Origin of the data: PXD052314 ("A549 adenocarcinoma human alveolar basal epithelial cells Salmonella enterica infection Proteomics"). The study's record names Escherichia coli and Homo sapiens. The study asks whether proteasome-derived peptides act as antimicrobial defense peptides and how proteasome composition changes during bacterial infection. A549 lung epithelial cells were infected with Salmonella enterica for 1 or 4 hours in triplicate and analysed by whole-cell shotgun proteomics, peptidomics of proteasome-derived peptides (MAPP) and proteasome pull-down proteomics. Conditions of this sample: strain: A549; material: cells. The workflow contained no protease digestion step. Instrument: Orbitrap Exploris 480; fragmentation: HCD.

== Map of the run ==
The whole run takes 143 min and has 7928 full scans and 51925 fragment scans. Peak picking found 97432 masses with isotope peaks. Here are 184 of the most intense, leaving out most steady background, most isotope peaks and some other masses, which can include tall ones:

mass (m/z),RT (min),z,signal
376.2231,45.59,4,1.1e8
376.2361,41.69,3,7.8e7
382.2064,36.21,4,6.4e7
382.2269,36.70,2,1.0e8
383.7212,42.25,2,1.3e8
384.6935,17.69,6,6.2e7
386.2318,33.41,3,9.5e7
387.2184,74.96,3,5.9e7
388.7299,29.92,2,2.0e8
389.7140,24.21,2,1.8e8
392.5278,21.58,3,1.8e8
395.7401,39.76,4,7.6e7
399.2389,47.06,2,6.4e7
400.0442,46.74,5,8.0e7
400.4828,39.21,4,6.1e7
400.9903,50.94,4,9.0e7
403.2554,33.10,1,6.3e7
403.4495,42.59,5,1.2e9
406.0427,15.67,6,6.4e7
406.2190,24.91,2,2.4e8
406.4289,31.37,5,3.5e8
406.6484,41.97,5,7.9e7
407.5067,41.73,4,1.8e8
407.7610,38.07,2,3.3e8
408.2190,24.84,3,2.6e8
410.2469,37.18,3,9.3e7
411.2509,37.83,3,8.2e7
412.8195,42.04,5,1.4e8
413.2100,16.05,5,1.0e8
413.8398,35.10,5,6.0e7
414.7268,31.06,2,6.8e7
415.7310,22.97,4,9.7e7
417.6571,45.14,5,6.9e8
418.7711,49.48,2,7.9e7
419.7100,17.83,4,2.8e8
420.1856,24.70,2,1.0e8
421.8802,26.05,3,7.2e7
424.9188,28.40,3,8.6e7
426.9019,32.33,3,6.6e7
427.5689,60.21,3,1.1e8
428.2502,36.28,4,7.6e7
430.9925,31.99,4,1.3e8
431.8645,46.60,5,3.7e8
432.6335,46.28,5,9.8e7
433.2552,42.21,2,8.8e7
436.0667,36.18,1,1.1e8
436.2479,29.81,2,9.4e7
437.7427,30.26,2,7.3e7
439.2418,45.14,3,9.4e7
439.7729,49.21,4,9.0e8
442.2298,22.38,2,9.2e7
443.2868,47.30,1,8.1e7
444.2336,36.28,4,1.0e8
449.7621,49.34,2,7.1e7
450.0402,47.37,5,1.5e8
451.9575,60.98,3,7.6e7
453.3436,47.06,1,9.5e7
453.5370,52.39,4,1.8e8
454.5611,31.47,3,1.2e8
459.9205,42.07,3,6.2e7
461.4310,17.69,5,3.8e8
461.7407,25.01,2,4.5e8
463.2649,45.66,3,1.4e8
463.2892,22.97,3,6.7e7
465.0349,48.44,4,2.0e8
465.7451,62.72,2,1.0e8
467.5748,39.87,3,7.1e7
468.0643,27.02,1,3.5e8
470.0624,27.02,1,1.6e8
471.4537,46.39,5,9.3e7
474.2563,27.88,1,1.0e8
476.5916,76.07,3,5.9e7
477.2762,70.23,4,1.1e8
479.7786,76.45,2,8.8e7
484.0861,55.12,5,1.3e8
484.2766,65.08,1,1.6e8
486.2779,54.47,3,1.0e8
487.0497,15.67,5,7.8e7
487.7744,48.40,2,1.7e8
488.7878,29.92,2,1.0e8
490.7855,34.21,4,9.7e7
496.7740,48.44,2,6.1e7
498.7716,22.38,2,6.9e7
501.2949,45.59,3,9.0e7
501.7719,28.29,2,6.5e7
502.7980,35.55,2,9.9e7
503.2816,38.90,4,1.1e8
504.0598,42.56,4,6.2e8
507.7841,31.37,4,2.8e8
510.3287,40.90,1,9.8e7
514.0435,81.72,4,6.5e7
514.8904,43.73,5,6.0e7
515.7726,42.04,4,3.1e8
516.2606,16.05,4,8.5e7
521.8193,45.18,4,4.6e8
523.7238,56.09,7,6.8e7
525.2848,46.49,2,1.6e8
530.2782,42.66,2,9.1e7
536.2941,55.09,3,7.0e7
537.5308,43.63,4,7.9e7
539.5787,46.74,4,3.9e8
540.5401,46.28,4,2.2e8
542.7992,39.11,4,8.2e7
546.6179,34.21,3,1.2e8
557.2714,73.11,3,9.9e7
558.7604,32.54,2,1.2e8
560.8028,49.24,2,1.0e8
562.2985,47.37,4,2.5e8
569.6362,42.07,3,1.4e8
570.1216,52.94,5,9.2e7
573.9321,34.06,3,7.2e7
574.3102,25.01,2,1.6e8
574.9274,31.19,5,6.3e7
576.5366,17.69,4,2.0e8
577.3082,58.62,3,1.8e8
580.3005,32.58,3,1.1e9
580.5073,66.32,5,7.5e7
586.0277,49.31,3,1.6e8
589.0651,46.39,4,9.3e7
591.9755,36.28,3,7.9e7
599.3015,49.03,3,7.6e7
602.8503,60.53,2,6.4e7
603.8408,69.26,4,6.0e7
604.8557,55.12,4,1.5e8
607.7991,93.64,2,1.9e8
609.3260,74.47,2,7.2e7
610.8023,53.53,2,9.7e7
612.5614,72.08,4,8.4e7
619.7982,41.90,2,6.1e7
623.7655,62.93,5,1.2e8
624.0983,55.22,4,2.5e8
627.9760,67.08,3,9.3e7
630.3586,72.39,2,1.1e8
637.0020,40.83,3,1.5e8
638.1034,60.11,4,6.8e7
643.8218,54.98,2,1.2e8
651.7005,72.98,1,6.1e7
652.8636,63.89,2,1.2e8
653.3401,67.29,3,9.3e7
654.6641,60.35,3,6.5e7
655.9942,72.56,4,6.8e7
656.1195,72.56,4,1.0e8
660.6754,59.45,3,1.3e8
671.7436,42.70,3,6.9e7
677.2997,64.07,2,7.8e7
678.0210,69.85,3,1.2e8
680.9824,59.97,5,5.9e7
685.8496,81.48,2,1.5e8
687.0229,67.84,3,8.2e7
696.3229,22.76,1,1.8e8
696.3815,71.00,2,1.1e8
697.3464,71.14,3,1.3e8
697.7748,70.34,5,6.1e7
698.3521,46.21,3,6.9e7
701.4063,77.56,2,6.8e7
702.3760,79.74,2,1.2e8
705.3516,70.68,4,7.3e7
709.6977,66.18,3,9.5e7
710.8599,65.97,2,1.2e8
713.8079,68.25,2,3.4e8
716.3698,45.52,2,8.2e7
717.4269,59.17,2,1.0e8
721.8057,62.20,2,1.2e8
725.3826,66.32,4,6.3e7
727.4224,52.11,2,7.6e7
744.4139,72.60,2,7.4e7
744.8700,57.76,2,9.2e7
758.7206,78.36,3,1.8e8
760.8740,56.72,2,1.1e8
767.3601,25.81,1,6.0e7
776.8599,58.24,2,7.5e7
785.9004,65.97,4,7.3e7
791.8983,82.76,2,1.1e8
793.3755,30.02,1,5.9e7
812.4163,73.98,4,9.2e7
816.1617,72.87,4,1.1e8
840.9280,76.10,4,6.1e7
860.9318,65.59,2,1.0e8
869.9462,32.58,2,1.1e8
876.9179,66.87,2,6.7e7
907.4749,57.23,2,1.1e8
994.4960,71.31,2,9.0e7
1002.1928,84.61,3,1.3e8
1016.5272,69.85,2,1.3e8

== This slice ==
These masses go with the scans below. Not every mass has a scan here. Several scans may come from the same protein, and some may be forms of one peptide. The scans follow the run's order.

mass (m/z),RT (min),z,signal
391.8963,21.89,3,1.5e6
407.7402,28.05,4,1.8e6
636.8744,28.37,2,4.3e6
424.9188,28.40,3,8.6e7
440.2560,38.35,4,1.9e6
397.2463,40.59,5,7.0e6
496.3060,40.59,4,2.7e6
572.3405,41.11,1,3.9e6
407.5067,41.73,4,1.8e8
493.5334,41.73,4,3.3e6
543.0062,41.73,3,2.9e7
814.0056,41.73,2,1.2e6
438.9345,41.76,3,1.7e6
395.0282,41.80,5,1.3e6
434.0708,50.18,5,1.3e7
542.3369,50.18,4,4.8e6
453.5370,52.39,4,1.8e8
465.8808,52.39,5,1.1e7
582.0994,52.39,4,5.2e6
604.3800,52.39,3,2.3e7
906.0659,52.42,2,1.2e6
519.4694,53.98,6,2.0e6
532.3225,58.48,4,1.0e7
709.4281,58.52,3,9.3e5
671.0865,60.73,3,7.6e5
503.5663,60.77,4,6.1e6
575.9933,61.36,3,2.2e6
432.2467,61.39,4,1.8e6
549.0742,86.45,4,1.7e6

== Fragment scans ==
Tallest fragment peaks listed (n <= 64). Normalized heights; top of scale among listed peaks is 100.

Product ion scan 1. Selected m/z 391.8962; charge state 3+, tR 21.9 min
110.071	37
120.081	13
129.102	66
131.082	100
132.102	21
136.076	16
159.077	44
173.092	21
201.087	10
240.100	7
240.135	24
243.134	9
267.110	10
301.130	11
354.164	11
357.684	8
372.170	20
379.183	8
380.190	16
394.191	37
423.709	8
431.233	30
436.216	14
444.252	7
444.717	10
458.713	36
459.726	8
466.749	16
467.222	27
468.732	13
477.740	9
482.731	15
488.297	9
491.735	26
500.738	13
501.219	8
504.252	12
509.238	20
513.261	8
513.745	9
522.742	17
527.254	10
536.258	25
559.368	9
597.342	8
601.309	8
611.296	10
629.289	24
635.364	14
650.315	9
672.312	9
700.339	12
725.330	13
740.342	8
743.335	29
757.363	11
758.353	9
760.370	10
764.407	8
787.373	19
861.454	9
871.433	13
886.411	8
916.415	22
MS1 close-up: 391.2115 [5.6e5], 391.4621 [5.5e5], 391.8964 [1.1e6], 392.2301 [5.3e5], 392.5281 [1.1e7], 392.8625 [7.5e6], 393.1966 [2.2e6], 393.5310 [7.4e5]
Annotated peaks:
m/z 120.081: imm F
m/z 431.233: y7²⁺
m/z 466.749: y8²⁺
m/z 488.297: y4
m/z 635.364: y5
m/z 764.407: y6
m/z 861.454: y7
Top hit: KLAPEFAKRN
Reliability: 90%
Source protein: Peroxiredoxin-6 (PRDX6, P30041)

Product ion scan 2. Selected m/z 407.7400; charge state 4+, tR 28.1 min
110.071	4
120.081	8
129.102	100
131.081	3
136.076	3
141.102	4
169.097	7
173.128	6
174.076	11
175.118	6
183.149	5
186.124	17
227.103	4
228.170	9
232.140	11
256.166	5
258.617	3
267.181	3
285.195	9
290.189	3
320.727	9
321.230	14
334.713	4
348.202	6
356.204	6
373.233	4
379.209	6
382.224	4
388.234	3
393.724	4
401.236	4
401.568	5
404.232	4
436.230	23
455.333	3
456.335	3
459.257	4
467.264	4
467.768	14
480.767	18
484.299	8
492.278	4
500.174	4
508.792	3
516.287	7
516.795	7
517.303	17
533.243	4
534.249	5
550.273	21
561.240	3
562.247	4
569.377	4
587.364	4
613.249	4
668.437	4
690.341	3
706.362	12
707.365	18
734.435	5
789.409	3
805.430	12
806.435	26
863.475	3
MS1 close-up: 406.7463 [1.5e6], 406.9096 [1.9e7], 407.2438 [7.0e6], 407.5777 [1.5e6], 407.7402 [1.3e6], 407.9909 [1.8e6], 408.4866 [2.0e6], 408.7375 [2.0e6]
Annotated peaks:
m/z 120.081: imm F
m/z 290.189: b6-H2O²⁺
m/z 334.713: b7²⁺
m/z 356.204: b4
m/z 382.224: y10³⁺
m/z 388.234: y3
m/z 467.264: b5-NH3
m/z 480.767: y8²⁺
m/z 484.299: b5
m/z 516.287: y9²⁺
m/z 587.364: y5
m/z 734.435: y6
m/z 863.475: y7
Top hit: GRAAKLAPEFAKRNV
Reliability: 90%
Source protein: Peroxiredoxin-6 (PRDX6, P30041)
Likely co-fragmented peptide: GKVKVGVNGFGR (3+, m/z 406.58): y1 175.118, b2 186.124, y2 232.140, b3 285.195, y3 379.209, y4 436.230, y5 550.273, b6 569.377, y7 706.362, y8 805.430

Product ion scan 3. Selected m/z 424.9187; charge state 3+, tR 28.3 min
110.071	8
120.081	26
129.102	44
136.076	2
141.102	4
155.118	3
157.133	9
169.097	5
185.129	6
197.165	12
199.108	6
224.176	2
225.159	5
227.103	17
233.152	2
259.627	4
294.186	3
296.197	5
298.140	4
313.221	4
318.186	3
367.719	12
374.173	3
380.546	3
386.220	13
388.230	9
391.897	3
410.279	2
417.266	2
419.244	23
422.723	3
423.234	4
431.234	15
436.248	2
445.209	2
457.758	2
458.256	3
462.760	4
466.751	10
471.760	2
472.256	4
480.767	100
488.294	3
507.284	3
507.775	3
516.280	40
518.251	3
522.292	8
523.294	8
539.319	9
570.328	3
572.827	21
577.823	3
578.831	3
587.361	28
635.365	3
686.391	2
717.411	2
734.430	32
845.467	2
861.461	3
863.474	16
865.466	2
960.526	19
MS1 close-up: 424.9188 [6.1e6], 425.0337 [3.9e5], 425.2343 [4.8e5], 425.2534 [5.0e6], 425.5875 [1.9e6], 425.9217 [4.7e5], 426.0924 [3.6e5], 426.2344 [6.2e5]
Against scan 1, the neutral mass is about 99.07 Da heavier. Moved by the same mass, divided by the ion's charge: that scan's y4 to 587.361 (y5 here), y5 to 734.430 (y6 here), y6 to 863.474 (y7 here), y7 to 960.526 (y8 here), y7²⁺ to 480.767 (y8²⁺ here).
Annotated peaks:
m/z 120.081: imm F
m/z 141.102: internal AP-CO
m/z 157.133: internal LA-CO
m/z 169.097: internal AP
m/z 185.129: internal LA
m/z 199.108: internal PE-CO
m/z 224.176: b2-H2O
m/z 225.159: b2-NH3
m/z 227.103: internal PE
m/z 294.186: y5²⁺
m/z 296.197: b3-NH3
m/z 298.140: internal APE
m/z 313.221: b3
m/z 367.719: y6²⁺
m/z 374.173: internal PEF
m/z 388.230: y3
m/z 410.279: b4
m/z 419.244: p-NH3³⁺
m/z 423.234: y7-H2O²⁺
m/z 445.209: internal APEF
m/z 471.760: y8-H2O²⁺
m/z 472.256: y8-NH3²⁺
m/z 480.767: y8²⁺
m/z 507.284: y9-H2O²⁺
m/z 507.775: y9-NH3²⁺
m/z 516.280: y9²⁺
m/z 522.292: b5-NH3
m/z 539.319: b5
m/z 572.827: y10²⁺
m/z 587.361: y5
m/z 686.391: b6
m/z 717.411: y6-NH3
m/z 734.430: y6
m/z 845.467: y7-H2O
m/z 863.474: y7
m/z 960.526: y8
Top hit: KLAPEFAKRNV
Reliability: 99%
Source protein: Peroxiredoxin-6 (PRDX6, P30041)

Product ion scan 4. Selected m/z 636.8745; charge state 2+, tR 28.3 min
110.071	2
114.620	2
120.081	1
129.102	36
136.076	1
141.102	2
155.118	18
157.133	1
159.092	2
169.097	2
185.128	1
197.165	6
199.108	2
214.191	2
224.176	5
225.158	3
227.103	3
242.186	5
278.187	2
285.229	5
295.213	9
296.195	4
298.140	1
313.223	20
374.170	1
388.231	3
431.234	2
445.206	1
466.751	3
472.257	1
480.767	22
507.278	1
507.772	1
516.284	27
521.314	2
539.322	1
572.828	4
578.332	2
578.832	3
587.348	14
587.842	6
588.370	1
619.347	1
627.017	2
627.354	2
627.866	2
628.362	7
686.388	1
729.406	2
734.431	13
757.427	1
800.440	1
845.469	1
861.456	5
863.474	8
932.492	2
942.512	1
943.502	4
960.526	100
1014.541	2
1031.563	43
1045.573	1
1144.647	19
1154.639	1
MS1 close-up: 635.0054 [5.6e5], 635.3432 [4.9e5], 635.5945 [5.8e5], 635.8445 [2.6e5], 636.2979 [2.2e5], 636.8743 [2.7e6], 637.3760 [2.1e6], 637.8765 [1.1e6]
Same neutral mass as scan 3, at another charge and at about the same time. Recurring here: scan 3's b6, y3, y6, y7, y8, y8²⁺, y9²⁺ and y10²⁺.
Annotated peaks:
m/z 120.081: imm F
m/z 141.102: internal AP-CO
m/z 157.133: internal LA-CO
m/z 169.097: internal AP
m/z 185.128: internal LA
m/z 199.108: internal PE-CO
m/z 214.191: a2
m/z 224.176: b2-H2O
m/z 225.158: b2-NH3
m/z 227.103: internal PE
m/z 242.186: b2
m/z 285.229: a3
m/z 295.213: b3-H2O
m/z 296.195: b3-NH3
m/z 298.140: internal APE
m/z 313.223: b3
m/z 374.170: internal PEF
m/z 388.231: y3
m/z 445.206: internal APEF
m/z 472.257: y8-NH3²⁺
m/z 480.767: y8²⁺
m/z 507.278: y9-H2O²⁺
m/z 507.772: y9-NH3²⁺
m/z 516.284: y9²⁺
m/z 521.314: b9²⁺
m/z 539.322: b5
m/z 572.828: y10²⁺
m/z 578.332: b10²⁺
m/z 578.832: b10²⁺ M+1
m/z 627.866: p-H2O²⁺
m/z 628.362: p-NH3²⁺
m/z 686.388: b6
m/z 729.406: internal PEFAKR
m/z 734.431: y6
m/z 757.427: b7
m/z 845.469: y7-H2O
m/z 863.474: y7
m/z 942.512: y8-H2O
m/z 943.502: y8-NH3
m/z 960.526: y8
m/z 1014.541: y9-NH3
m/z 1031.563: y9
m/z 1144.647: y10
Top hit: KLAPEFAKRNV
Reliability: 99%
Source protein: Peroxiredoxin-6 (PRDX6, P30041)

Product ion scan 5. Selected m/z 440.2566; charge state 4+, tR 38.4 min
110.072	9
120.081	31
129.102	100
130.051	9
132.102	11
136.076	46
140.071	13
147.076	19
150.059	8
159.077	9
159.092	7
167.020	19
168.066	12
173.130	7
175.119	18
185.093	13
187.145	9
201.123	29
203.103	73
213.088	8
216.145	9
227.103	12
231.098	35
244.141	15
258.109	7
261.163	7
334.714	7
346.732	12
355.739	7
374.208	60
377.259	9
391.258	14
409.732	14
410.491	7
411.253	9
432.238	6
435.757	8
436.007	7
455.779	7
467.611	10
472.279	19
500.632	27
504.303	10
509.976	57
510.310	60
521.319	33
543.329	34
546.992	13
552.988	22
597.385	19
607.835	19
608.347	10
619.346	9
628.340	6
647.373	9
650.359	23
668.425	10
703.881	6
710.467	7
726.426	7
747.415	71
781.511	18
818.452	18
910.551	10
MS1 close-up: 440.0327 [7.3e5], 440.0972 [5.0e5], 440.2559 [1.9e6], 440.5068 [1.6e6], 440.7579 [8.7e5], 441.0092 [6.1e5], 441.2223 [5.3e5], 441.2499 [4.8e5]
Annotated peaks:
m/z 120.081: imm F
m/z 175.119: y1
m/z 203.103: a2
m/z 213.088: b2-H2O
m/z 227.103: internal PE
m/z 231.098: b2
m/z 261.163: y4²⁺
m/z 374.208: y6²⁺
m/z 409.732: y7²⁺
m/z 435.757: p-H2O⁴⁺
m/z 436.007: p-H2O⁴⁺ M+1
m/z 472.279: y13³⁺
m/z 509.976: y14³⁺
m/z 510.310: y14³⁺ M+1
m/z 521.319: y4
m/z 552.988: y15³⁺
m/z 619.346: b12²⁺
m/z 628.340: b6
m/z 650.359: y5
m/z 747.415: y6
m/z 818.452: y7
Top hit: TELGRAAKLAPEFAKR
Reliability: 99%
Source protein: Peroxiredoxin-6 (PRDX6, P30041)

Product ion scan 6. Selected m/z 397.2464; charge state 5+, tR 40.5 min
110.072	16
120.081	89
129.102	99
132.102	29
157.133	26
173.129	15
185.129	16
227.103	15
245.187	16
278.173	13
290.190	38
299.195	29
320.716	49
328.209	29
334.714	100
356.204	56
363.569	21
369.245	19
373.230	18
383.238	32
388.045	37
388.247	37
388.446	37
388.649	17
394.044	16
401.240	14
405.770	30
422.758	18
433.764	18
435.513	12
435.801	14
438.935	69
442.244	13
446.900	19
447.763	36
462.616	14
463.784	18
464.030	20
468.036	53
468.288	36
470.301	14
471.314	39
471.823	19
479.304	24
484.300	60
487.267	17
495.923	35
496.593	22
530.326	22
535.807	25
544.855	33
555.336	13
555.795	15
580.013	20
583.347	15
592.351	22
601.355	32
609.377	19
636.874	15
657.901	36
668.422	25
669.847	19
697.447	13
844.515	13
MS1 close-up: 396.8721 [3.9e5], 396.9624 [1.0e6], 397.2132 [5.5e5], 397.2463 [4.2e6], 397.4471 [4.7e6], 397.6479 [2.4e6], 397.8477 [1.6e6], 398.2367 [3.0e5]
Relative to scan 2, this peptide measures about 354.26 Da heavier. Shared peaks include scan 2's b4, b5 and b7²⁺. Moved by the same mass, divided by the ion's charge: scan 2's y8²⁺ to 657.901 (y11²⁺ here).
Annotated peaks:
m/z 120.081: imm F
m/z 132.102: y1
m/z 157.133: internal LA-CO
m/z 185.129: internal LA
m/z 227.103: internal PE
m/z 245.187: y2
m/z 290.190: b6-H2O²⁺
m/z 299.195: b6²⁺
m/z 328.209: a4
m/z 334.714: b7²⁺
m/z 356.204: b4
m/z 363.569: y9³⁺
m/z 383.238: b8²⁺
m/z 435.801: y7²⁺
m/z 438.935: y11³⁺
m/z 447.763: b9²⁺
m/z 462.616: y12³⁺
m/z 471.314: y8²⁺
m/z 484.300: b5
m/z 544.855: y9²⁺
m/z 580.013: b16³⁺
m/z 609.377: y10²⁺
m/z 657.901: y11²⁺
m/z 668.422: b7
Top hit: GRAAKLAPEFAKRNVKLI
Reliability: 99%
Source protein: Peroxiredoxin-6 (PRDX6, P30041)

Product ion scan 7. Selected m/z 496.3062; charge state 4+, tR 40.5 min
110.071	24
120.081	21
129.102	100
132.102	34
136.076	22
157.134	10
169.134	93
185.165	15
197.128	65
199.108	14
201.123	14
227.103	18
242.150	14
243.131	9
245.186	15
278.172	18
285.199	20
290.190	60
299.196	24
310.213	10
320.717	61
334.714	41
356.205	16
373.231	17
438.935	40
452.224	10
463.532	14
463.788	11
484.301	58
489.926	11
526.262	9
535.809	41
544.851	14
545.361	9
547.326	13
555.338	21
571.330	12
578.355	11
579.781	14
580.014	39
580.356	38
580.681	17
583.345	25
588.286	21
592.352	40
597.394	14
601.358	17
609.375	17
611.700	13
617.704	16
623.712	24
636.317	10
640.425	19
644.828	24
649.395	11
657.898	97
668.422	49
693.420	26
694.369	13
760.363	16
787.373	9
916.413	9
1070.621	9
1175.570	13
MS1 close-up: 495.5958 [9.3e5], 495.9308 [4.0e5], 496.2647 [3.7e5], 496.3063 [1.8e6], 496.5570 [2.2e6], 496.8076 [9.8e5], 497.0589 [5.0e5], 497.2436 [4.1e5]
Same neutral mass as scan 6, in a different charge state and at about the same time. The peaks in common include scan 6's b7²⁺, b16³⁺, y1, y2, y9²⁺, y10²⁺, y11²⁺ and y11³⁺.
Annotated peaks:
m/z 120.081: imm F
m/z 132.102: y1
m/z 245.186: y2
m/z 290.190: b6-H2O²⁺
m/z 299.196: b6²⁺
m/z 334.714: b7²⁺
m/z 356.205: b4
m/z 438.935: y11³⁺
m/z 484.301: b5
m/z 544.851: y9²⁺
m/z 580.014: b16³⁺
m/z 580.356: b6-NH3
m/z 609.375: y10²⁺
m/z 617.704: b17³⁺
m/z 640.425: a7
m/z 657.898: y11²⁺
m/z 668.422: b7
m/z 693.420: y12²⁺
Top hit: GRAAKLAPEFAKRNVKLI
Reliability: 90%
Source protein: Peroxiredoxin-6 (PRDX6, P30041)
Likely co-fragmented peptide: PVISAEKAYHEQL (3+, m/z 495.60): b2 197.128, b3 310.213, y4 526.262, y6 760.363, y10 1175.570

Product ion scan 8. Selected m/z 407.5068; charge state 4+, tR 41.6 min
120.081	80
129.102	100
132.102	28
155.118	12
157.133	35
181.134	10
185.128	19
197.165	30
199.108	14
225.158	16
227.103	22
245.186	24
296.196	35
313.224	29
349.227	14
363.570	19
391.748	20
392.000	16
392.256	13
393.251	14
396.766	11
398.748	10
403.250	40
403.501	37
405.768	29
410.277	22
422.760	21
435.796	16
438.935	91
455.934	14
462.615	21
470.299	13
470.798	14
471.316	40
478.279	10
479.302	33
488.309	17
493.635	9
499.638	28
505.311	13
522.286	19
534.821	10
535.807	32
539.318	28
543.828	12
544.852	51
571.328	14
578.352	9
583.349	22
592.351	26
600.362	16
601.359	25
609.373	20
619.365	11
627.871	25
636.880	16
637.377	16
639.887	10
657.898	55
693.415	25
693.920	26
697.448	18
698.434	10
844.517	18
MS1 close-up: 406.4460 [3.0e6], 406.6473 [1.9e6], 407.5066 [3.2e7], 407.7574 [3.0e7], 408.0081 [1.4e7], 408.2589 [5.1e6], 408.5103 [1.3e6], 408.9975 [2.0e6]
Relative to scan 4, this peptide measures about 354.26 Da heavier. Recurring here: scan 4's b3 and b5. Moved by the same mass, divided by the ion's charge: that scan's y8²⁺ to 657.898 (y11²⁺ here), y9²⁺ to 693.415 (y12²⁺ here).
Annotated peaks:
m/z 120.081: imm F
m/z 132.102: y1
m/z 157.133: internal LA-CO
m/z 185.128: internal LA
m/z 199.108: internal PE-CO
m/z 225.158: b2-NH3
m/z 227.103: internal PE
m/z 245.186: y2
m/z 296.196: b3-NH3
m/z 313.224: b3
m/z 363.570: y9³⁺
m/z 393.251: b4-NH3
m/z 403.250: p-NH3⁴⁺
m/z 403.501: p-NH3⁴⁺ M+1
m/z 410.277: b4
m/z 435.796: y7²⁺
m/z 438.935: y11³⁺
m/z 462.615: y12³⁺
m/z 471.316: y8²⁺
m/z 539.318: b5
m/z 544.852: y9²⁺
m/z 600.362: y10-H2O²⁺
m/z 609.373: y10²⁺
m/z 627.871: b11²⁺
m/z 657.898: y11²⁺
m/z 693.415: y12²⁺
m/z 693.920: y12²⁺ M+1
Top hit: KLAPEFAKRNVKLI
Reliability: 99%
Source protein: Peroxiredoxin-6 (PRDX6, P30041)

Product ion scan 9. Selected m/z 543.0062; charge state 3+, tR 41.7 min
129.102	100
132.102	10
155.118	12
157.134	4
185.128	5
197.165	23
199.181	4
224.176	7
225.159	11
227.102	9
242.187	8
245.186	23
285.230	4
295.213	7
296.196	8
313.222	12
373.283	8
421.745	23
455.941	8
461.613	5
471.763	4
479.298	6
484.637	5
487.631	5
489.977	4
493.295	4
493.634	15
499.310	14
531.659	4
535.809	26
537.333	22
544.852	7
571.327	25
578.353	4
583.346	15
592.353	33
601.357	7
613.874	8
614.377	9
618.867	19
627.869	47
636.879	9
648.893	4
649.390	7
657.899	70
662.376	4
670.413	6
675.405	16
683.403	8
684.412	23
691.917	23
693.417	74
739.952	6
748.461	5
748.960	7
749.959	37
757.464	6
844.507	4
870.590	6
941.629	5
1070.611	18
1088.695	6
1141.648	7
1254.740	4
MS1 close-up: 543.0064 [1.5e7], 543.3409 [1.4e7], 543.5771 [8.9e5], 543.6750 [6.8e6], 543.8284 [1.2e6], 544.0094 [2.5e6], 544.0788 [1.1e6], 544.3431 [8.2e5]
The same neutral mass as scan 8, at another charge and at about the same time. Shared peaks include scan 8's b3, b11²⁺, y1, y2, y9²⁺, y11²⁺ and y12²⁺.
Annotated peaks:
m/z 132.102: y1
m/z 157.134: internal LA-CO
m/z 185.128: internal LA
m/z 224.176: b2-H2O
m/z 225.159: b2-NH3
m/z 227.102: internal PE
m/z 242.187: b2
m/z 245.186: y2
m/z 285.230: a3
m/z 295.213: b3-H2O
m/z 296.196: b3-NH3
m/z 313.222: b3
m/z 373.283: y3
m/z 537.333: p-NH3³⁺
m/z 544.852: y9²⁺
m/z 618.867: b11-H2O²⁺
m/z 627.869: b11²⁺
m/z 648.893: y11-H2O²⁺
m/z 649.390: y11-NH3²⁺
m/z 657.899: y11²⁺
m/z 683.403: b12-NH3²⁺
m/z 684.412: y12-H2O²⁺
m/z 691.917: b12²⁺
m/z 693.417: y12²⁺
m/z 739.952: b13-NH3²⁺
m/z 748.461: b13²⁺
m/z 748.960: b13²⁺ M+1
m/z 749.959: y13²⁺
m/z 870.590: y7
m/z 941.629: y8
m/z 1088.695: y9
m/z 1254.740: b11
Top hit: KLAPEFAKRNVKLI
Reliability: 99%
Source protein: Peroxiredoxin-6 (PRDX6, P30041)

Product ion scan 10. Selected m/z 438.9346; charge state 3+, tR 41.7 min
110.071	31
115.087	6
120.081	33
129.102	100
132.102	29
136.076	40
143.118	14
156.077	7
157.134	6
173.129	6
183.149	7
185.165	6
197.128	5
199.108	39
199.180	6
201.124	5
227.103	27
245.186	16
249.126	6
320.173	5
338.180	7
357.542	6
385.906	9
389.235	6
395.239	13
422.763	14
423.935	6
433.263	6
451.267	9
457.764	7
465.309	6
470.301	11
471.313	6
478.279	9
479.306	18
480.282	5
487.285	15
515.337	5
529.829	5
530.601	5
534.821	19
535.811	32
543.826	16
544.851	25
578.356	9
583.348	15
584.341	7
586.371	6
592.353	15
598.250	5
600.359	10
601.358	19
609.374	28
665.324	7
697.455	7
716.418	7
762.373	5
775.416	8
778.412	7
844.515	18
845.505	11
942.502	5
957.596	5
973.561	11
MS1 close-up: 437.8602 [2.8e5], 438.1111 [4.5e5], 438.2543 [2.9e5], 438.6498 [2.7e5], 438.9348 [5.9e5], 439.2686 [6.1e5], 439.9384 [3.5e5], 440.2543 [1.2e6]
Against scan 9, the neutral mass is about 312.21 Da lighter. Shared peaks include scan 9's y1, y2 and y9²⁺. Shifted by that mass, divided by the ion's charge: that scan's b12²⁺ to 535.811 (b9²⁺ here), b13²⁺ to 592.353 (b10²⁺ here).
Annotated peaks:
m/z 120.081: imm F
m/z 132.102: y1
m/z 199.108: a2
m/z 227.103: b2
m/z 245.186: y2
m/z 433.263: p-NH3³⁺
m/z 471.313: y8²⁺
m/z 535.811: b9²⁺
m/z 544.851: y9²⁺
m/z 583.348: b10-H2O²⁺
m/z 592.353: b10²⁺
m/z 600.359: y10-H2O²⁺
m/z 609.374: y10²⁺
Top hit: PEFAKRNVKLI
Reliability: 99%
Source protein: Peroxiredoxin-6 (PRDX6, P30041)

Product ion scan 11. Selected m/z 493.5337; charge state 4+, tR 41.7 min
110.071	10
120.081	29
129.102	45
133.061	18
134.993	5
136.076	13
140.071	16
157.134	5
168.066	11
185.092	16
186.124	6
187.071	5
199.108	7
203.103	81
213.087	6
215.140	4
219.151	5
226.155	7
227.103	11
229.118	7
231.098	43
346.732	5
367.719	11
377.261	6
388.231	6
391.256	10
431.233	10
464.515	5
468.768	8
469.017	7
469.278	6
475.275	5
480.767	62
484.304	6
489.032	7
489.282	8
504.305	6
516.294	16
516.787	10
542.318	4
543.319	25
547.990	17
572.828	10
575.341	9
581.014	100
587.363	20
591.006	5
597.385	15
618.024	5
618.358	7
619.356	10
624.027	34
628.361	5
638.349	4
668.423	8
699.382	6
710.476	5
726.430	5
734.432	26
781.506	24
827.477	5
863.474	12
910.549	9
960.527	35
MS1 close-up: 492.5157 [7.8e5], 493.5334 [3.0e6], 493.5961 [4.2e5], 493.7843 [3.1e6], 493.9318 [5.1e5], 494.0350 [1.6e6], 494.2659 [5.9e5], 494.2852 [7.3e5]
Compared with scan 5, this peptide measures about 213.11 Da heavier. The peaks in common include scan 5's b2 and b12²⁺. Shifted by that mass, divided by the ion's charge: scan 5's y1 to 388.231 (y3 here), y4 to 734.432 (y6 here), y4²⁺ to 367.719 (y6²⁺ here), y5 to 863.474 (y7 here), y6 to 960.527 (y8 here).
Annotated peaks:
m/z 120.081: imm F
m/z 199.108: internal PE-CO
m/z 203.103: a2
m/z 213.087: b2-H2O
m/z 227.103: internal PE
m/z 231.098: b2
m/z 367.719: y6²⁺
m/z 388.231: y3
m/z 480.767: y8²⁺
m/z 489.032: p-H2O⁴⁺
m/z 489.282: p-NH3⁴⁺
m/z 543.319: y15³⁺
m/z 572.828: y10²⁺
m/z 581.014: y16³⁺
m/z 587.363: y5
m/z 619.356: b12²⁺
m/z 624.027: y17³⁺
m/z 628.361: y11-NH3²⁺
m/z 699.382: b7
m/z 734.432: y6
m/z 827.477: b8
m/z 863.474: y7
m/z 960.527: y8
Top hit: TELGRAAKLAPEFAKRNV
Reliability: 99%
Source protein: Peroxiredoxin-6 (PRDX6, P30041)

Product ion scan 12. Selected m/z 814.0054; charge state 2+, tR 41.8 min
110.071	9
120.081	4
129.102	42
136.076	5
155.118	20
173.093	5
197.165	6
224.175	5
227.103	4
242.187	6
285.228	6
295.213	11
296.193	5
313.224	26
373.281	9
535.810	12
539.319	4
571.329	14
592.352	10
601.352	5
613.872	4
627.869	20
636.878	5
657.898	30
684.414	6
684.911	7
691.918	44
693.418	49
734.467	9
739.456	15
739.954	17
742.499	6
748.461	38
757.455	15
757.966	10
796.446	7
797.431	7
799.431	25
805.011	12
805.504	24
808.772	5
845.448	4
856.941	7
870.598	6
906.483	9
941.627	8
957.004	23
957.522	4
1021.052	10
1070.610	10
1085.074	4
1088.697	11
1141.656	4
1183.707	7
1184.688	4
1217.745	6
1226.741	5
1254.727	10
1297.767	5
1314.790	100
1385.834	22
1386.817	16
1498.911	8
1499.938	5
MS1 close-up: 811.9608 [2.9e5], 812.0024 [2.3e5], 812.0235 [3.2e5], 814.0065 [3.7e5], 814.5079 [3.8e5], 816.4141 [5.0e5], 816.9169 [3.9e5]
The same neutral mass as scan 9, in a different charge state and at about the same time. Recurring here: that scan's b11²⁺, b12²⁺, b13²⁺, y3, y8, y9, y11²⁺ and y12²⁺.
Annotated peaks:
m/z 120.081: imm F
m/z 224.175: b2-H2O
m/z 227.103: internal PE
m/z 242.187: b2
m/z 285.228: a3
m/z 295.213: b3-H2O
m/z 313.224: b3
m/z 373.281: y3
m/z 539.319: b5
m/z 627.869: b11²⁺
m/z 657.898: y11²⁺
m/z 684.414: y12-H2O²⁺
m/z 684.911: y12-NH3²⁺
m/z 691.918: b12²⁺
m/z 693.418: y12²⁺
m/z 739.456: b13-H2O²⁺
m/z 739.954: b13-NH3²⁺
m/z 742.499: y6
m/z 748.461: b13²⁺
m/z 941.627: y8
m/z 1088.697: y9
m/z 1217.745: y10
m/z 1226.741: a11
m/z 1254.727: b11
m/z 1297.767: y11-NH3
m/z 1314.790: y11
m/z 1385.834: y12
m/z 1498.911: y13
Top hit: KLAPEFAKRNVKLI
Reliability: 99%
Source protein: Peroxiredoxin-6 (PRDX6, P30041)

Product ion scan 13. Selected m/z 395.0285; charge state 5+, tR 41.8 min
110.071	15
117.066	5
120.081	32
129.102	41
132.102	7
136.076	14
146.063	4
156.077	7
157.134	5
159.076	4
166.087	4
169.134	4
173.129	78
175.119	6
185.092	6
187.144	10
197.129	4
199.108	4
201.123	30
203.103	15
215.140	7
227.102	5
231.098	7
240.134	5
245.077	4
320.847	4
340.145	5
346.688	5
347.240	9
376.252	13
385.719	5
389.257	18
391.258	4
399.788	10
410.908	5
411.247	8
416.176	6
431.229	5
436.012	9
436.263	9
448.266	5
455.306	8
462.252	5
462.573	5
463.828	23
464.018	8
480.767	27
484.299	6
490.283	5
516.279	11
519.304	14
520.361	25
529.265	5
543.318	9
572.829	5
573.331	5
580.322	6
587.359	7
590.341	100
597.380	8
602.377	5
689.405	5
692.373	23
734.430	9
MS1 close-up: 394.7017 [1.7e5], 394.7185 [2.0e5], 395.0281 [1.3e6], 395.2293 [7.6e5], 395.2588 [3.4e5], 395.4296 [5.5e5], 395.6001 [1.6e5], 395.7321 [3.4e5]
The same neutral mass as scan 11, in a different charge state and at about the same time. Shared peaks include scan 11's b2, y5, y6, y8²⁺, y10²⁺ and y15³⁺.
Annotated peaks:
m/z 120.081: imm F
m/z 203.103: a2
m/z 231.098: b2
m/z 320.847: y8³⁺
m/z 462.252: b13³⁺
m/z 480.767: y8²⁺
m/z 516.279: y9²⁺
m/z 543.318: y15³⁺
m/z 572.829: y10²⁺
m/z 573.331: y10²⁺ M+1
m/z 587.359: y5
m/z 734.430: y6
Top hit: TELGRAAKLAPEFAKRNV
Reliability: 90%
Source protein: Peroxiredoxin-6 (PRDX6, P30041)

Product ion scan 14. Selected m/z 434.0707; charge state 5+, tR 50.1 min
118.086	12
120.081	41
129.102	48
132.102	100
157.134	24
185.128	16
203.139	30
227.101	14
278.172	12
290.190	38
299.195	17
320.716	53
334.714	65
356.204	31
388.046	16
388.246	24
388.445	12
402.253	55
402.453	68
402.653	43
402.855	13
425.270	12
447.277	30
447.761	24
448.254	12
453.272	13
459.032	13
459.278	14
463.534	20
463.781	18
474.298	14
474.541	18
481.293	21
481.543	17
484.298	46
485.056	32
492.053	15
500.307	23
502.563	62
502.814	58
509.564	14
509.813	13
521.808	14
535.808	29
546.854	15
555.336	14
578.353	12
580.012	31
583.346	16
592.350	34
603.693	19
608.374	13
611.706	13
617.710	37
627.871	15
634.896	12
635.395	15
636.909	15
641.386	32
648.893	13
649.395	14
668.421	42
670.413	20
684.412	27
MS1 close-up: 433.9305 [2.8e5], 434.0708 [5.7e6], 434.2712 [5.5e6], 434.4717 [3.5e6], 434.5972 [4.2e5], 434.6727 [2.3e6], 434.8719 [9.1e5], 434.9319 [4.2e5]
Compared with scan 7, this peptide measures about 184.12 Da heavier. Shared peaks include scan 7's b4, b5, b6²⁺, b7, b7²⁺, b16³⁺, b17³⁺ and y1. Shifted by that mass, divided by the ion's charge: scan 7's y9²⁺ to 636.909 (y11²⁺ here), y11³⁺ to 500.307 (y13³⁺ here).
Annotated peaks:
m/z 120.081: imm F
m/z 132.102: y1
m/z 185.128: y2-H2O
m/z 203.139: y2
m/z 290.190: b6-H2O²⁺
m/z 299.195: b6²⁺
m/z 334.714: b7²⁺
m/z 356.204: b4
m/z 447.761: b9²⁺
m/z 484.298: b5
m/z 500.307: y13³⁺
m/z 580.012: b16³⁺
m/z 617.710: b17³⁺
m/z 636.909: y11²⁺
m/z 668.421: b7
Top hit: GRAAKLAPEFAKRNVKLIAL
Reliability: 90%
Source protein: Peroxiredoxin-6 (PRDX6, P30041)

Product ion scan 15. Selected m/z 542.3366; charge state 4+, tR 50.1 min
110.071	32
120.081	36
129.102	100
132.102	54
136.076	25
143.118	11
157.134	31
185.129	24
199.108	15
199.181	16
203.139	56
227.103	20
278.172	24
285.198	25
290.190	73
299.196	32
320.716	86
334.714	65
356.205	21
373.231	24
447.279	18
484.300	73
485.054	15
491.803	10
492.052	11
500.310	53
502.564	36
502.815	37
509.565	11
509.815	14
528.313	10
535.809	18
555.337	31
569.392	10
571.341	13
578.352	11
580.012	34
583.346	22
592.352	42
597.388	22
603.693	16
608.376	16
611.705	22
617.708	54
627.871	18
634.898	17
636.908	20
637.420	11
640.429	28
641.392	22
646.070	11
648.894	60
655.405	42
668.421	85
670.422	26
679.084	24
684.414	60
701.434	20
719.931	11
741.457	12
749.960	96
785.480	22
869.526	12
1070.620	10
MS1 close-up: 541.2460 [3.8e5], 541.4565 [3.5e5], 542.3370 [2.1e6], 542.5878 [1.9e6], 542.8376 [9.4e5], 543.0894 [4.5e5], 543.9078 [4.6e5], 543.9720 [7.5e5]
Same neutral mass as scan 14, at another charge and at about the same time. Recurring here: that scan's b7, b7²⁺, b16³⁺, b17³⁺, y1, y2, y11²⁺ and y13³⁺.
Annotated peaks:
m/z 120.081: imm F
m/z 132.102: y1
m/z 185.129: y2-H2O
m/z 199.108: internal PE-CO
m/z 203.139: y2
m/z 227.103: internal PE
m/z 290.190: b6-H2O²⁺
m/z 299.196: b6²⁺
m/z 334.714: b7²⁺
m/z 356.205: b4
m/z 484.300: b5
m/z 500.310: y13³⁺
m/z 569.392: a6
m/z 580.012: b16³⁺
m/z 597.388: b6
m/z 617.708: b17³⁺
m/z 636.908: y11²⁺
m/z 640.429: a7
m/z 655.405: b18³⁺
m/z 668.421: b7
m/z 679.084: b19³⁺
m/z 701.434: y12²⁺
m/z 749.960: y13²⁺
m/z 785.480: y14²⁺
Top hit: GRAAKLAPEFAKRNVKLIAL
Reliability: 99%
Source protein: Peroxiredoxin-6 (PRDX6, P30041)

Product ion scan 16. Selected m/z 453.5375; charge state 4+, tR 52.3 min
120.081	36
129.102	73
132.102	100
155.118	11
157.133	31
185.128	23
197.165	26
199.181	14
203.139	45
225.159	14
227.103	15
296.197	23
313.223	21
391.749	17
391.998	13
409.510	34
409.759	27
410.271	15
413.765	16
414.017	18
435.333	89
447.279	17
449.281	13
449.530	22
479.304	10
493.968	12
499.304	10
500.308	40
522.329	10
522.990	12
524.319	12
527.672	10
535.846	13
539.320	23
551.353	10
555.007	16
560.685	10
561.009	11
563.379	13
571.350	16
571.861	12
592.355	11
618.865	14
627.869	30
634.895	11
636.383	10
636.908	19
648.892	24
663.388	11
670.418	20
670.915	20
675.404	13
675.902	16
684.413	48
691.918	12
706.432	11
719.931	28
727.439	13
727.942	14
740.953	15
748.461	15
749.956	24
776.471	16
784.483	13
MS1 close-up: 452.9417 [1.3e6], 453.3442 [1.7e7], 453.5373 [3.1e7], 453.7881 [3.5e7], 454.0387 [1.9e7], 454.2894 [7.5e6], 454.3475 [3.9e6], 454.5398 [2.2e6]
Relative to scan 8, the neutral mass is about 184.12 Da heavier. Recurring here: scan 8's b3, b4, b5, b11²⁺ and y1. Moved by the same mass, divided by the ion's charge: scan 8's y8²⁺ to 563.379 (y10²⁺ here), y9²⁺ to 636.908 (y11²⁺ here), y11²⁺ to 749.956 (y13²⁺ here), y11³⁺ to 500.308 (y13³⁺ here).
Annotated peaks:
m/z 120.081: imm F
m/z 132.102: y1
m/z 185.128: y2-H2O
m/z 203.139: y2
m/z 225.159: b2-NH3
m/z 296.197: b3-NH3
m/z 313.223: b3
m/z 410.271: b4
m/z 449.281: p-NH3⁴⁺
m/z 449.530: p-NH3⁴⁺ M+1
m/z 499.304: b13³⁺
m/z 500.308: y13³⁺
m/z 539.320: b5
m/z 560.685: b15³⁺
m/z 563.379: y10²⁺
m/z 618.865: b11-H2O²⁺
m/z 627.869: b11²⁺
m/z 636.908: y11²⁺
m/z 691.918: b12²⁺
m/z 740.953: y13-H2O²⁺
m/z 748.461: b13²⁺
m/z 749.956: y13²⁺
m/z 776.471: y14-H2O²⁺
Top hit: KLAPEFAKRNVKLIAL
Reliability: 99%
Source protein: Peroxiredoxin-6 (PRDX6, P30041)

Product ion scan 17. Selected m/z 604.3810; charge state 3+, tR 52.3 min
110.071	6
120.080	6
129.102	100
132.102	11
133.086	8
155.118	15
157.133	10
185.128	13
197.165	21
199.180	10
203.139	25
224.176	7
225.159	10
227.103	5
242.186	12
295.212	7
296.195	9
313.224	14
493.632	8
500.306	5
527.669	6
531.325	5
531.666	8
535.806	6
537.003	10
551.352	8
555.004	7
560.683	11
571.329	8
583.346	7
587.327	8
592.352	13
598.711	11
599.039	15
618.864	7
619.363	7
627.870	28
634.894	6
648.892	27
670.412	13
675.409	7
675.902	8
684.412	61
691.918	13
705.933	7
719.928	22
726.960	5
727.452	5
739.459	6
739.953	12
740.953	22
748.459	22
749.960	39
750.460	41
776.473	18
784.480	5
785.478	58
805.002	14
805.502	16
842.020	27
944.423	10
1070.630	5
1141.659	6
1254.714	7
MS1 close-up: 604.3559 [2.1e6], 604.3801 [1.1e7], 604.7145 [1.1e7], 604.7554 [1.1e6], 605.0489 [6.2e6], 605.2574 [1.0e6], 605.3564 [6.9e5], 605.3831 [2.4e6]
The same neutral mass as scan 16, in a different charge state and at about the same time. Shared peaks include that scan's b3, b11²⁺, b12²⁺, b13²⁺, y1, y2, y13²⁺ and y13³⁺.
Annotated peaks:
m/z 120.080: imm F
m/z 132.102: y1
m/z 185.128: y2-H2O
m/z 203.139: y2
m/z 224.176: b2-H2O
m/z 225.159: b2-NH3
m/z 227.103: internal PE
m/z 242.186: b2
m/z 295.212: b3-H2O
m/z 296.195: b3-NH3
m/z 313.224: b3
m/z 500.306: y13³⁺
m/z 598.711: p-NH3³⁺
m/z 618.864: b11-H2O²⁺
m/z 619.363: b11-NH3²⁺
m/z 627.870: b11²⁺
m/z 691.918: b12²⁺
m/z 739.459: b13-H2O²⁺
m/z 739.953: b13-NH3²⁺
m/z 740.953: y13-H2O²⁺
m/z 748.459: b13²⁺
m/z 749.960: y13²⁺
m/z 750.460: y13²⁺ M+1
m/z 776.473: y14-H2O²⁺
m/z 785.478: y14²⁺
m/z 805.002: b14²⁺
m/z 805.502: b14²⁺ M+1
m/z 842.020: y15²⁺
Top hit: KLAPEFAKRNVKLIAL
Reliability: 99%
Source protein: Peroxiredoxin-6 (PRDX6, P30041)

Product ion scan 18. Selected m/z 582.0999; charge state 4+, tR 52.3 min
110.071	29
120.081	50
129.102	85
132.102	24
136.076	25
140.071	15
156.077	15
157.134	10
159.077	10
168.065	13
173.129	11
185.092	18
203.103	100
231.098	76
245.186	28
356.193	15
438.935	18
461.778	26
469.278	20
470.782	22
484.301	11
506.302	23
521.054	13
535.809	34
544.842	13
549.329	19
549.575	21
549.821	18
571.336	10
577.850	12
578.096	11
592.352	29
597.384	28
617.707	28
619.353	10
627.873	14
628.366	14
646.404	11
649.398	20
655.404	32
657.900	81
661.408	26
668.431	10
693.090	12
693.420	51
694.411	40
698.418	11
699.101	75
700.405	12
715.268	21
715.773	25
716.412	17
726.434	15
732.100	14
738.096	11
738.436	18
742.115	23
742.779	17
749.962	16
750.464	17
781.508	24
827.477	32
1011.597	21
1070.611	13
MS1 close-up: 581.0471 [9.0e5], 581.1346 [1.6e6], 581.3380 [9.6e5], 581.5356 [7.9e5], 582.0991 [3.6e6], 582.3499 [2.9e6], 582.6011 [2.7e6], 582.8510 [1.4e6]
Compared with scan 7, the neutral mass is about 343.17 Da heavier. The peaks in common include scan 7's y1, y2, y11²⁺, y11³⁺ and y12²⁺. Moved by the same mass, divided by the ion's charge: that scan's b5 to 827.477 (b8 here), b6²⁺ to 470.782 (b9²⁺ here), b7 to 1011.597 (b10 here), b7²⁺ to 506.302 (b10²⁺ here), b16³⁺ to 694.411 (b19³⁺ here).
Annotated peaks:
m/z 120.081: imm F
m/z 132.102: y1
m/z 203.103: a2
m/z 231.098: b2
m/z 245.186: y2
m/z 438.935: y11³⁺
m/z 461.778: b9-H2O²⁺
m/z 470.782: b9²⁺
m/z 506.302: b10²⁺
m/z 577.850: p-NH3⁴⁺
m/z 578.096: p-NH3⁴⁺ M+1
m/z 619.353: b12²⁺
m/z 657.900: y11²⁺
m/z 661.408: y18³⁺
m/z 693.420: y12²⁺
m/z 694.411: b19³⁺
m/z 699.101: y19³⁺
m/z 732.100: b20³⁺
m/z 742.115: y20³⁺
m/z 749.962: y13²⁺
m/z 750.464: y13²⁺ M+1
m/z 827.477: b8
m/z 1011.597: b10
Top hit: TELGRAAKLAPEFAKRNVKLI
Reliability: 90%
Source protein: Peroxiredoxin-6 (PRDX6, P30041)

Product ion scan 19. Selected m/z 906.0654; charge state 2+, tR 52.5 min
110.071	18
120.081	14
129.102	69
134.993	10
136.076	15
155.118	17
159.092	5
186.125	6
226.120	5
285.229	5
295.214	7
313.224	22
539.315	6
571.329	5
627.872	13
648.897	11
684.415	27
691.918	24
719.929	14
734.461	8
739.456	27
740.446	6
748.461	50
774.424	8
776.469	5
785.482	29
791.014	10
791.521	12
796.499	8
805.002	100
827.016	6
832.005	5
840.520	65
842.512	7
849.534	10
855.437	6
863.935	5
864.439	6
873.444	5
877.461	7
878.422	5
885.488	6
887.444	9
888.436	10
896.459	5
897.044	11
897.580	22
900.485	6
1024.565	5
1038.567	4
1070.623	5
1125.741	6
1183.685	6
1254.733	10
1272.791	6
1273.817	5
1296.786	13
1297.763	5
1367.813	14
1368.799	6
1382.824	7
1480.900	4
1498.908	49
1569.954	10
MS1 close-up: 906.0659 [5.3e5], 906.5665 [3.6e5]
The same neutral mass as scan 16, in a different charge state and at about the same time. The peaks in common include that scan's b3, b5, b11²⁺, b12²⁺ and b13²⁺.
Annotated peaks:
m/z 120.081: imm F
m/z 285.229: a3
m/z 295.214: b3-H2O
m/z 313.224: b3
m/z 539.315: b5
m/z 627.872: b11²⁺
m/z 691.918: b12²⁺
m/z 739.456: b13-H2O²⁺
m/z 748.461: b13²⁺
m/z 776.469: y14-H2O²⁺
m/z 785.482: y14²⁺
m/z 796.499: b14-NH3²⁺
m/z 805.002: b14²⁺
m/z 832.005: b15-NH3²⁺
m/z 840.520: b15²⁺
m/z 1125.741: y10
m/z 1254.733: b11
m/z 1382.824: b12
m/z 1480.900: y13-H2O
m/z 1498.908: y13
m/z 1569.954: y14
Top hit: KLAPEFAKRNVKLIAL
Reliability: 99%
Source protein: Peroxiredoxin-6 (PRDX6, P30041)

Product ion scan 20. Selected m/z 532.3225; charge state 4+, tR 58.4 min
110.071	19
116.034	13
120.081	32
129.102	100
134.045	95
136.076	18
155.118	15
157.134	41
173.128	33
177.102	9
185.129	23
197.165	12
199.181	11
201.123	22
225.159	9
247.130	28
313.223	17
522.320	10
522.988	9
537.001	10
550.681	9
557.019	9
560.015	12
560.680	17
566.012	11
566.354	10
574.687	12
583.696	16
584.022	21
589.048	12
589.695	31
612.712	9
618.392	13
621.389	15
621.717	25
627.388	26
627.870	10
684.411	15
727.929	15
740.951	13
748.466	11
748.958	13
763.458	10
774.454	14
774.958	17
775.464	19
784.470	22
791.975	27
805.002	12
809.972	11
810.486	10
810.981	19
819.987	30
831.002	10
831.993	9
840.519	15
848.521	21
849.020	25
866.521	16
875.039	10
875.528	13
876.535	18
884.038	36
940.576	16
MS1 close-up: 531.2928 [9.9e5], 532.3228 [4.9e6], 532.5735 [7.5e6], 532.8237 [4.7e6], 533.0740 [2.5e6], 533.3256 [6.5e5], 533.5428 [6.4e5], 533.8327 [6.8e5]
Against scan 17, this peptide measures about 315.14 Da heavier. Shared peaks include that scan's b3, b11²⁺, b13²⁺ and b14²⁺.
Annotated peaks:
m/z 116.034: y1-H2O
m/z 120.081: imm F
m/z 134.045: y1
m/z 225.159: b2-NH3
m/z 247.130: y2
m/z 313.223: b3
m/z 537.001: b14³⁺
m/z 560.680: b15³⁺
m/z 621.389: y11²⁺
m/z 627.388: b17³⁺
m/z 627.870: b11²⁺
m/z 748.466: b13²⁺
m/z 805.002: b14²⁺
m/z 840.519: b15²⁺
m/z 940.576: b17²⁺
Top hit: KLAPEFAKRNVKLIALSID
Reliability: 90%
Source protein: Peroxiredoxin-6 (PRDX6, P30041)

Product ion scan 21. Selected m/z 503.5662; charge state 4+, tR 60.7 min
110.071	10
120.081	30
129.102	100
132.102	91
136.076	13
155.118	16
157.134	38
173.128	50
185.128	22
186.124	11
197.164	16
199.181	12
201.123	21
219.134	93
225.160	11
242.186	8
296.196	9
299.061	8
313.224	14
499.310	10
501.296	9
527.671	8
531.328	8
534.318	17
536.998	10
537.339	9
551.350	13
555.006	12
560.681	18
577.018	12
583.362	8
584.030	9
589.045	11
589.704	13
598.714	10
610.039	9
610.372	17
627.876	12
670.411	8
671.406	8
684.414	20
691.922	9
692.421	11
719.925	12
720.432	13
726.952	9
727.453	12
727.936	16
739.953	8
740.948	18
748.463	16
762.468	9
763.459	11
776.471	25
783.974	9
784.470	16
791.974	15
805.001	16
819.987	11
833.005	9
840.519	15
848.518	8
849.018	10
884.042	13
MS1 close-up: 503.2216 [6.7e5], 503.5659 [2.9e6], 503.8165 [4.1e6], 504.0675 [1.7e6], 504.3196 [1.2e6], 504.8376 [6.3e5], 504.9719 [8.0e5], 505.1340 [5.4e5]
Against scan 20, this peptide measures about 115.03 Da lighter. Shared peaks include scan 20's b3, b11²⁺, b13²⁺, b14²⁺, b14³⁺, b15²⁺ and b15³⁺. Shifted by that mass: that scan's y2 to 132.102 (y1 here).
Annotated peaks:
m/z 120.081: imm F
m/z 132.102: y1
m/z 201.123: y2-H2O
m/z 219.134: y2
m/z 225.160: b2-NH3
m/z 242.186: b2
m/z 296.196: b3-NH3
m/z 313.224: b3
m/z 499.310: b13³⁺
m/z 536.998: b14³⁺
m/z 560.681: b15³⁺
m/z 627.876: b11²⁺
m/z 691.922: b12²⁺
m/z 692.421: b12²⁺ M+1
m/z 739.953: b13-NH3²⁺
m/z 748.463: b13²⁺
m/z 805.001: b14²⁺
m/z 840.519: b15²⁺
Top hit: KLAPEFAKRNVKLIALSI
Reliability: 99%
Source protein: Peroxiredoxin-6 (PRDX6, P30041)

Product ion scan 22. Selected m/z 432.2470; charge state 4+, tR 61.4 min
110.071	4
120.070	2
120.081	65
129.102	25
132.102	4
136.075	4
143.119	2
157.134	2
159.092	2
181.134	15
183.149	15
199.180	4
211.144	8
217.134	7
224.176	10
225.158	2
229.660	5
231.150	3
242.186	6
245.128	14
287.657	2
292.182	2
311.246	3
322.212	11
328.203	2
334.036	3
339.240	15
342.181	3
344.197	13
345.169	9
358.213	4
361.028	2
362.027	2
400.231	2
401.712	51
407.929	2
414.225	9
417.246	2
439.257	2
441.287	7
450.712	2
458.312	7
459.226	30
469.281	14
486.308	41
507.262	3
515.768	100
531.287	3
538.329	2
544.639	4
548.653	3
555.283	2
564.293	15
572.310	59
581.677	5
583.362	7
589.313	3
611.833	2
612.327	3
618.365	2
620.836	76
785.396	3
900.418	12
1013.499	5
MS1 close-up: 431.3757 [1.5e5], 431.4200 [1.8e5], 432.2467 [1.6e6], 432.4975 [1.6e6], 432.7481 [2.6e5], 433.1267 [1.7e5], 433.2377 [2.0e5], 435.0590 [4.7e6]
Annotated peaks:
m/z 120.081: imm F
m/z 132.102: y1
m/z 183.149: internal LP-CO
m/z 211.144: internal LP
m/z 217.134: internal PF-CO
m/z 224.176: b2-H2O
m/z 225.158: b2-NH3
m/z 242.186: b2
m/z 245.128: internal PF
m/z 292.182: b5²⁺
m/z 311.246: a3
m/z 322.212: b3-NH3
m/z 339.240: b3
m/z 342.181: internal PFP
m/z 344.197: y5²⁺
m/z 358.213: internal LPF
m/z 401.712: y6²⁺
m/z 414.225: y10³⁺
m/z 417.246: y3
m/z 439.257: internal PIID
m/z 450.712: y7-NH3²⁺
m/z 458.312: a4
m/z 459.226: y7²⁺
m/z 469.281: b4-NH3
m/z 486.308: b4
m/z 515.768: y8²⁺
m/z 531.287: y4
m/z 572.310: y9²⁺
m/z 583.362: b5
m/z 611.833: y10-H2O²⁺
m/z 612.327: y10-NH3²⁺
m/z 620.836: y10²⁺
m/z 785.396: y6-NH3
m/z 900.418: y7-NH3
m/z 1013.499: y8-NH3
Top hit: KLPFPIIDDRNREL
Reliability: 99%
Source protein: Peroxiredoxin-6 (PRDX6, P30041)

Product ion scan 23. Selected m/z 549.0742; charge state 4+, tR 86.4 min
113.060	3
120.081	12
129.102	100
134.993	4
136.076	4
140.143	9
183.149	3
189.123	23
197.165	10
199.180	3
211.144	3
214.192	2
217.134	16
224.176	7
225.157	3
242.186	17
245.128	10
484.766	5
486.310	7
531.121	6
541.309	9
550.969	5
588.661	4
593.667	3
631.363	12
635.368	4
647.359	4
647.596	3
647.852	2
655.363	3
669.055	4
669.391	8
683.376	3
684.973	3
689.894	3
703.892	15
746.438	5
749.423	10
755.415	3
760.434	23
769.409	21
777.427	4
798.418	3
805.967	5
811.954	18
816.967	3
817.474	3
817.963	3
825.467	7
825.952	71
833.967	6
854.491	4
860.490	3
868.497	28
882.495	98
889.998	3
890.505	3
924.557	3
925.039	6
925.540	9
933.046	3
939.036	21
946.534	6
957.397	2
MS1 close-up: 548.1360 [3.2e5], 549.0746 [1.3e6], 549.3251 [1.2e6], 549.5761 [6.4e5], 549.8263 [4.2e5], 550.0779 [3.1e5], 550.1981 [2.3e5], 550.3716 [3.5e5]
Annotated peaks: -
Top hit: unassigned

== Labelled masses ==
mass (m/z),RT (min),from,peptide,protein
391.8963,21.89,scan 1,KLAPEFAKRN,PRDX6
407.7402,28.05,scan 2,GRAAKLAPEFAKRNV,PRDX6
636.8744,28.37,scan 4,KLAPEFAKRNV,PRDX6
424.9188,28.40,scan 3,KLAPEFAKRNV,PRDX6
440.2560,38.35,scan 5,TELGRAAKLAPEFAKR,PRDX6
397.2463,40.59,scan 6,GRAAKLAPEFAKRNVKLI,PRDX6
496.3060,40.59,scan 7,GRAAKLAPEFAKRNVKLI,PRDX6
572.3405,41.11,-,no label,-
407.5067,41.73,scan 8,KLAPEFAKRNVKLI,PRDX6
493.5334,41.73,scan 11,TELGRAAKLAPEFAKRNV,PRDX6
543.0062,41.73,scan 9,KLAPEFAKRNVKLI,PRDX6
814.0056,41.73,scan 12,KLAPEFAKRNVKLI,PRDX6
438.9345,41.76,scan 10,PEFAKRNVKLI,PRDX6
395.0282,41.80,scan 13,TELGRAAKLAPEFAKRNV,PRDX6
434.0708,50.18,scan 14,GRAAKLAPEFAKRNVKLIAL,PRDX6
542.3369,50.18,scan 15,GRAAKLAPEFAKRNVKLIAL,PRDX6
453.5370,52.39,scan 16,KLAPEFAKRNVKLIAL,PRDX6
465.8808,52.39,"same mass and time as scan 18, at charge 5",TELGRAAKLAPEFAKRNVKLI,PRDX6
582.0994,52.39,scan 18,TELGRAAKLAPEFAKRNVKLI,PRDX6
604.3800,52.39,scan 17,KLAPEFAKRNVKLIAL,PRDX6
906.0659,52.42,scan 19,KLAPEFAKRNVKLIAL,PRDX6
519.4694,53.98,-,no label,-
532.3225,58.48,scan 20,KLAPEFAKRNVKLIALSID,PRDX6
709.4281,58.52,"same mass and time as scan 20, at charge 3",KLAPEFAKRNVKLIALSID,PRDX6
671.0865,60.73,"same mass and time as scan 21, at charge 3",KLAPEFAKRNVKLIALSI,PRDX6
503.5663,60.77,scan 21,KLAPEFAKRNVKLIALSI,PRDX6
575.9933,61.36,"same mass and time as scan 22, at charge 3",KLPFPIIDDRNREL,PRDX6
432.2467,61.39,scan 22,KLPFPIIDDRNREL,PRDX6
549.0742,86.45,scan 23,no label,-

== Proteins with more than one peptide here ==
- Scans 1, 2, 3, 4, 5, 6, 7, 8, 9, 10, 11, 12, 13, 14, 15, 16, 17, 18, 19, 20, 21 and 22: 14 peptides of Peroxiredoxin-6 (PRDX6, P30041). These scans cover residues 49-74 and 97-110 of its 224 residues.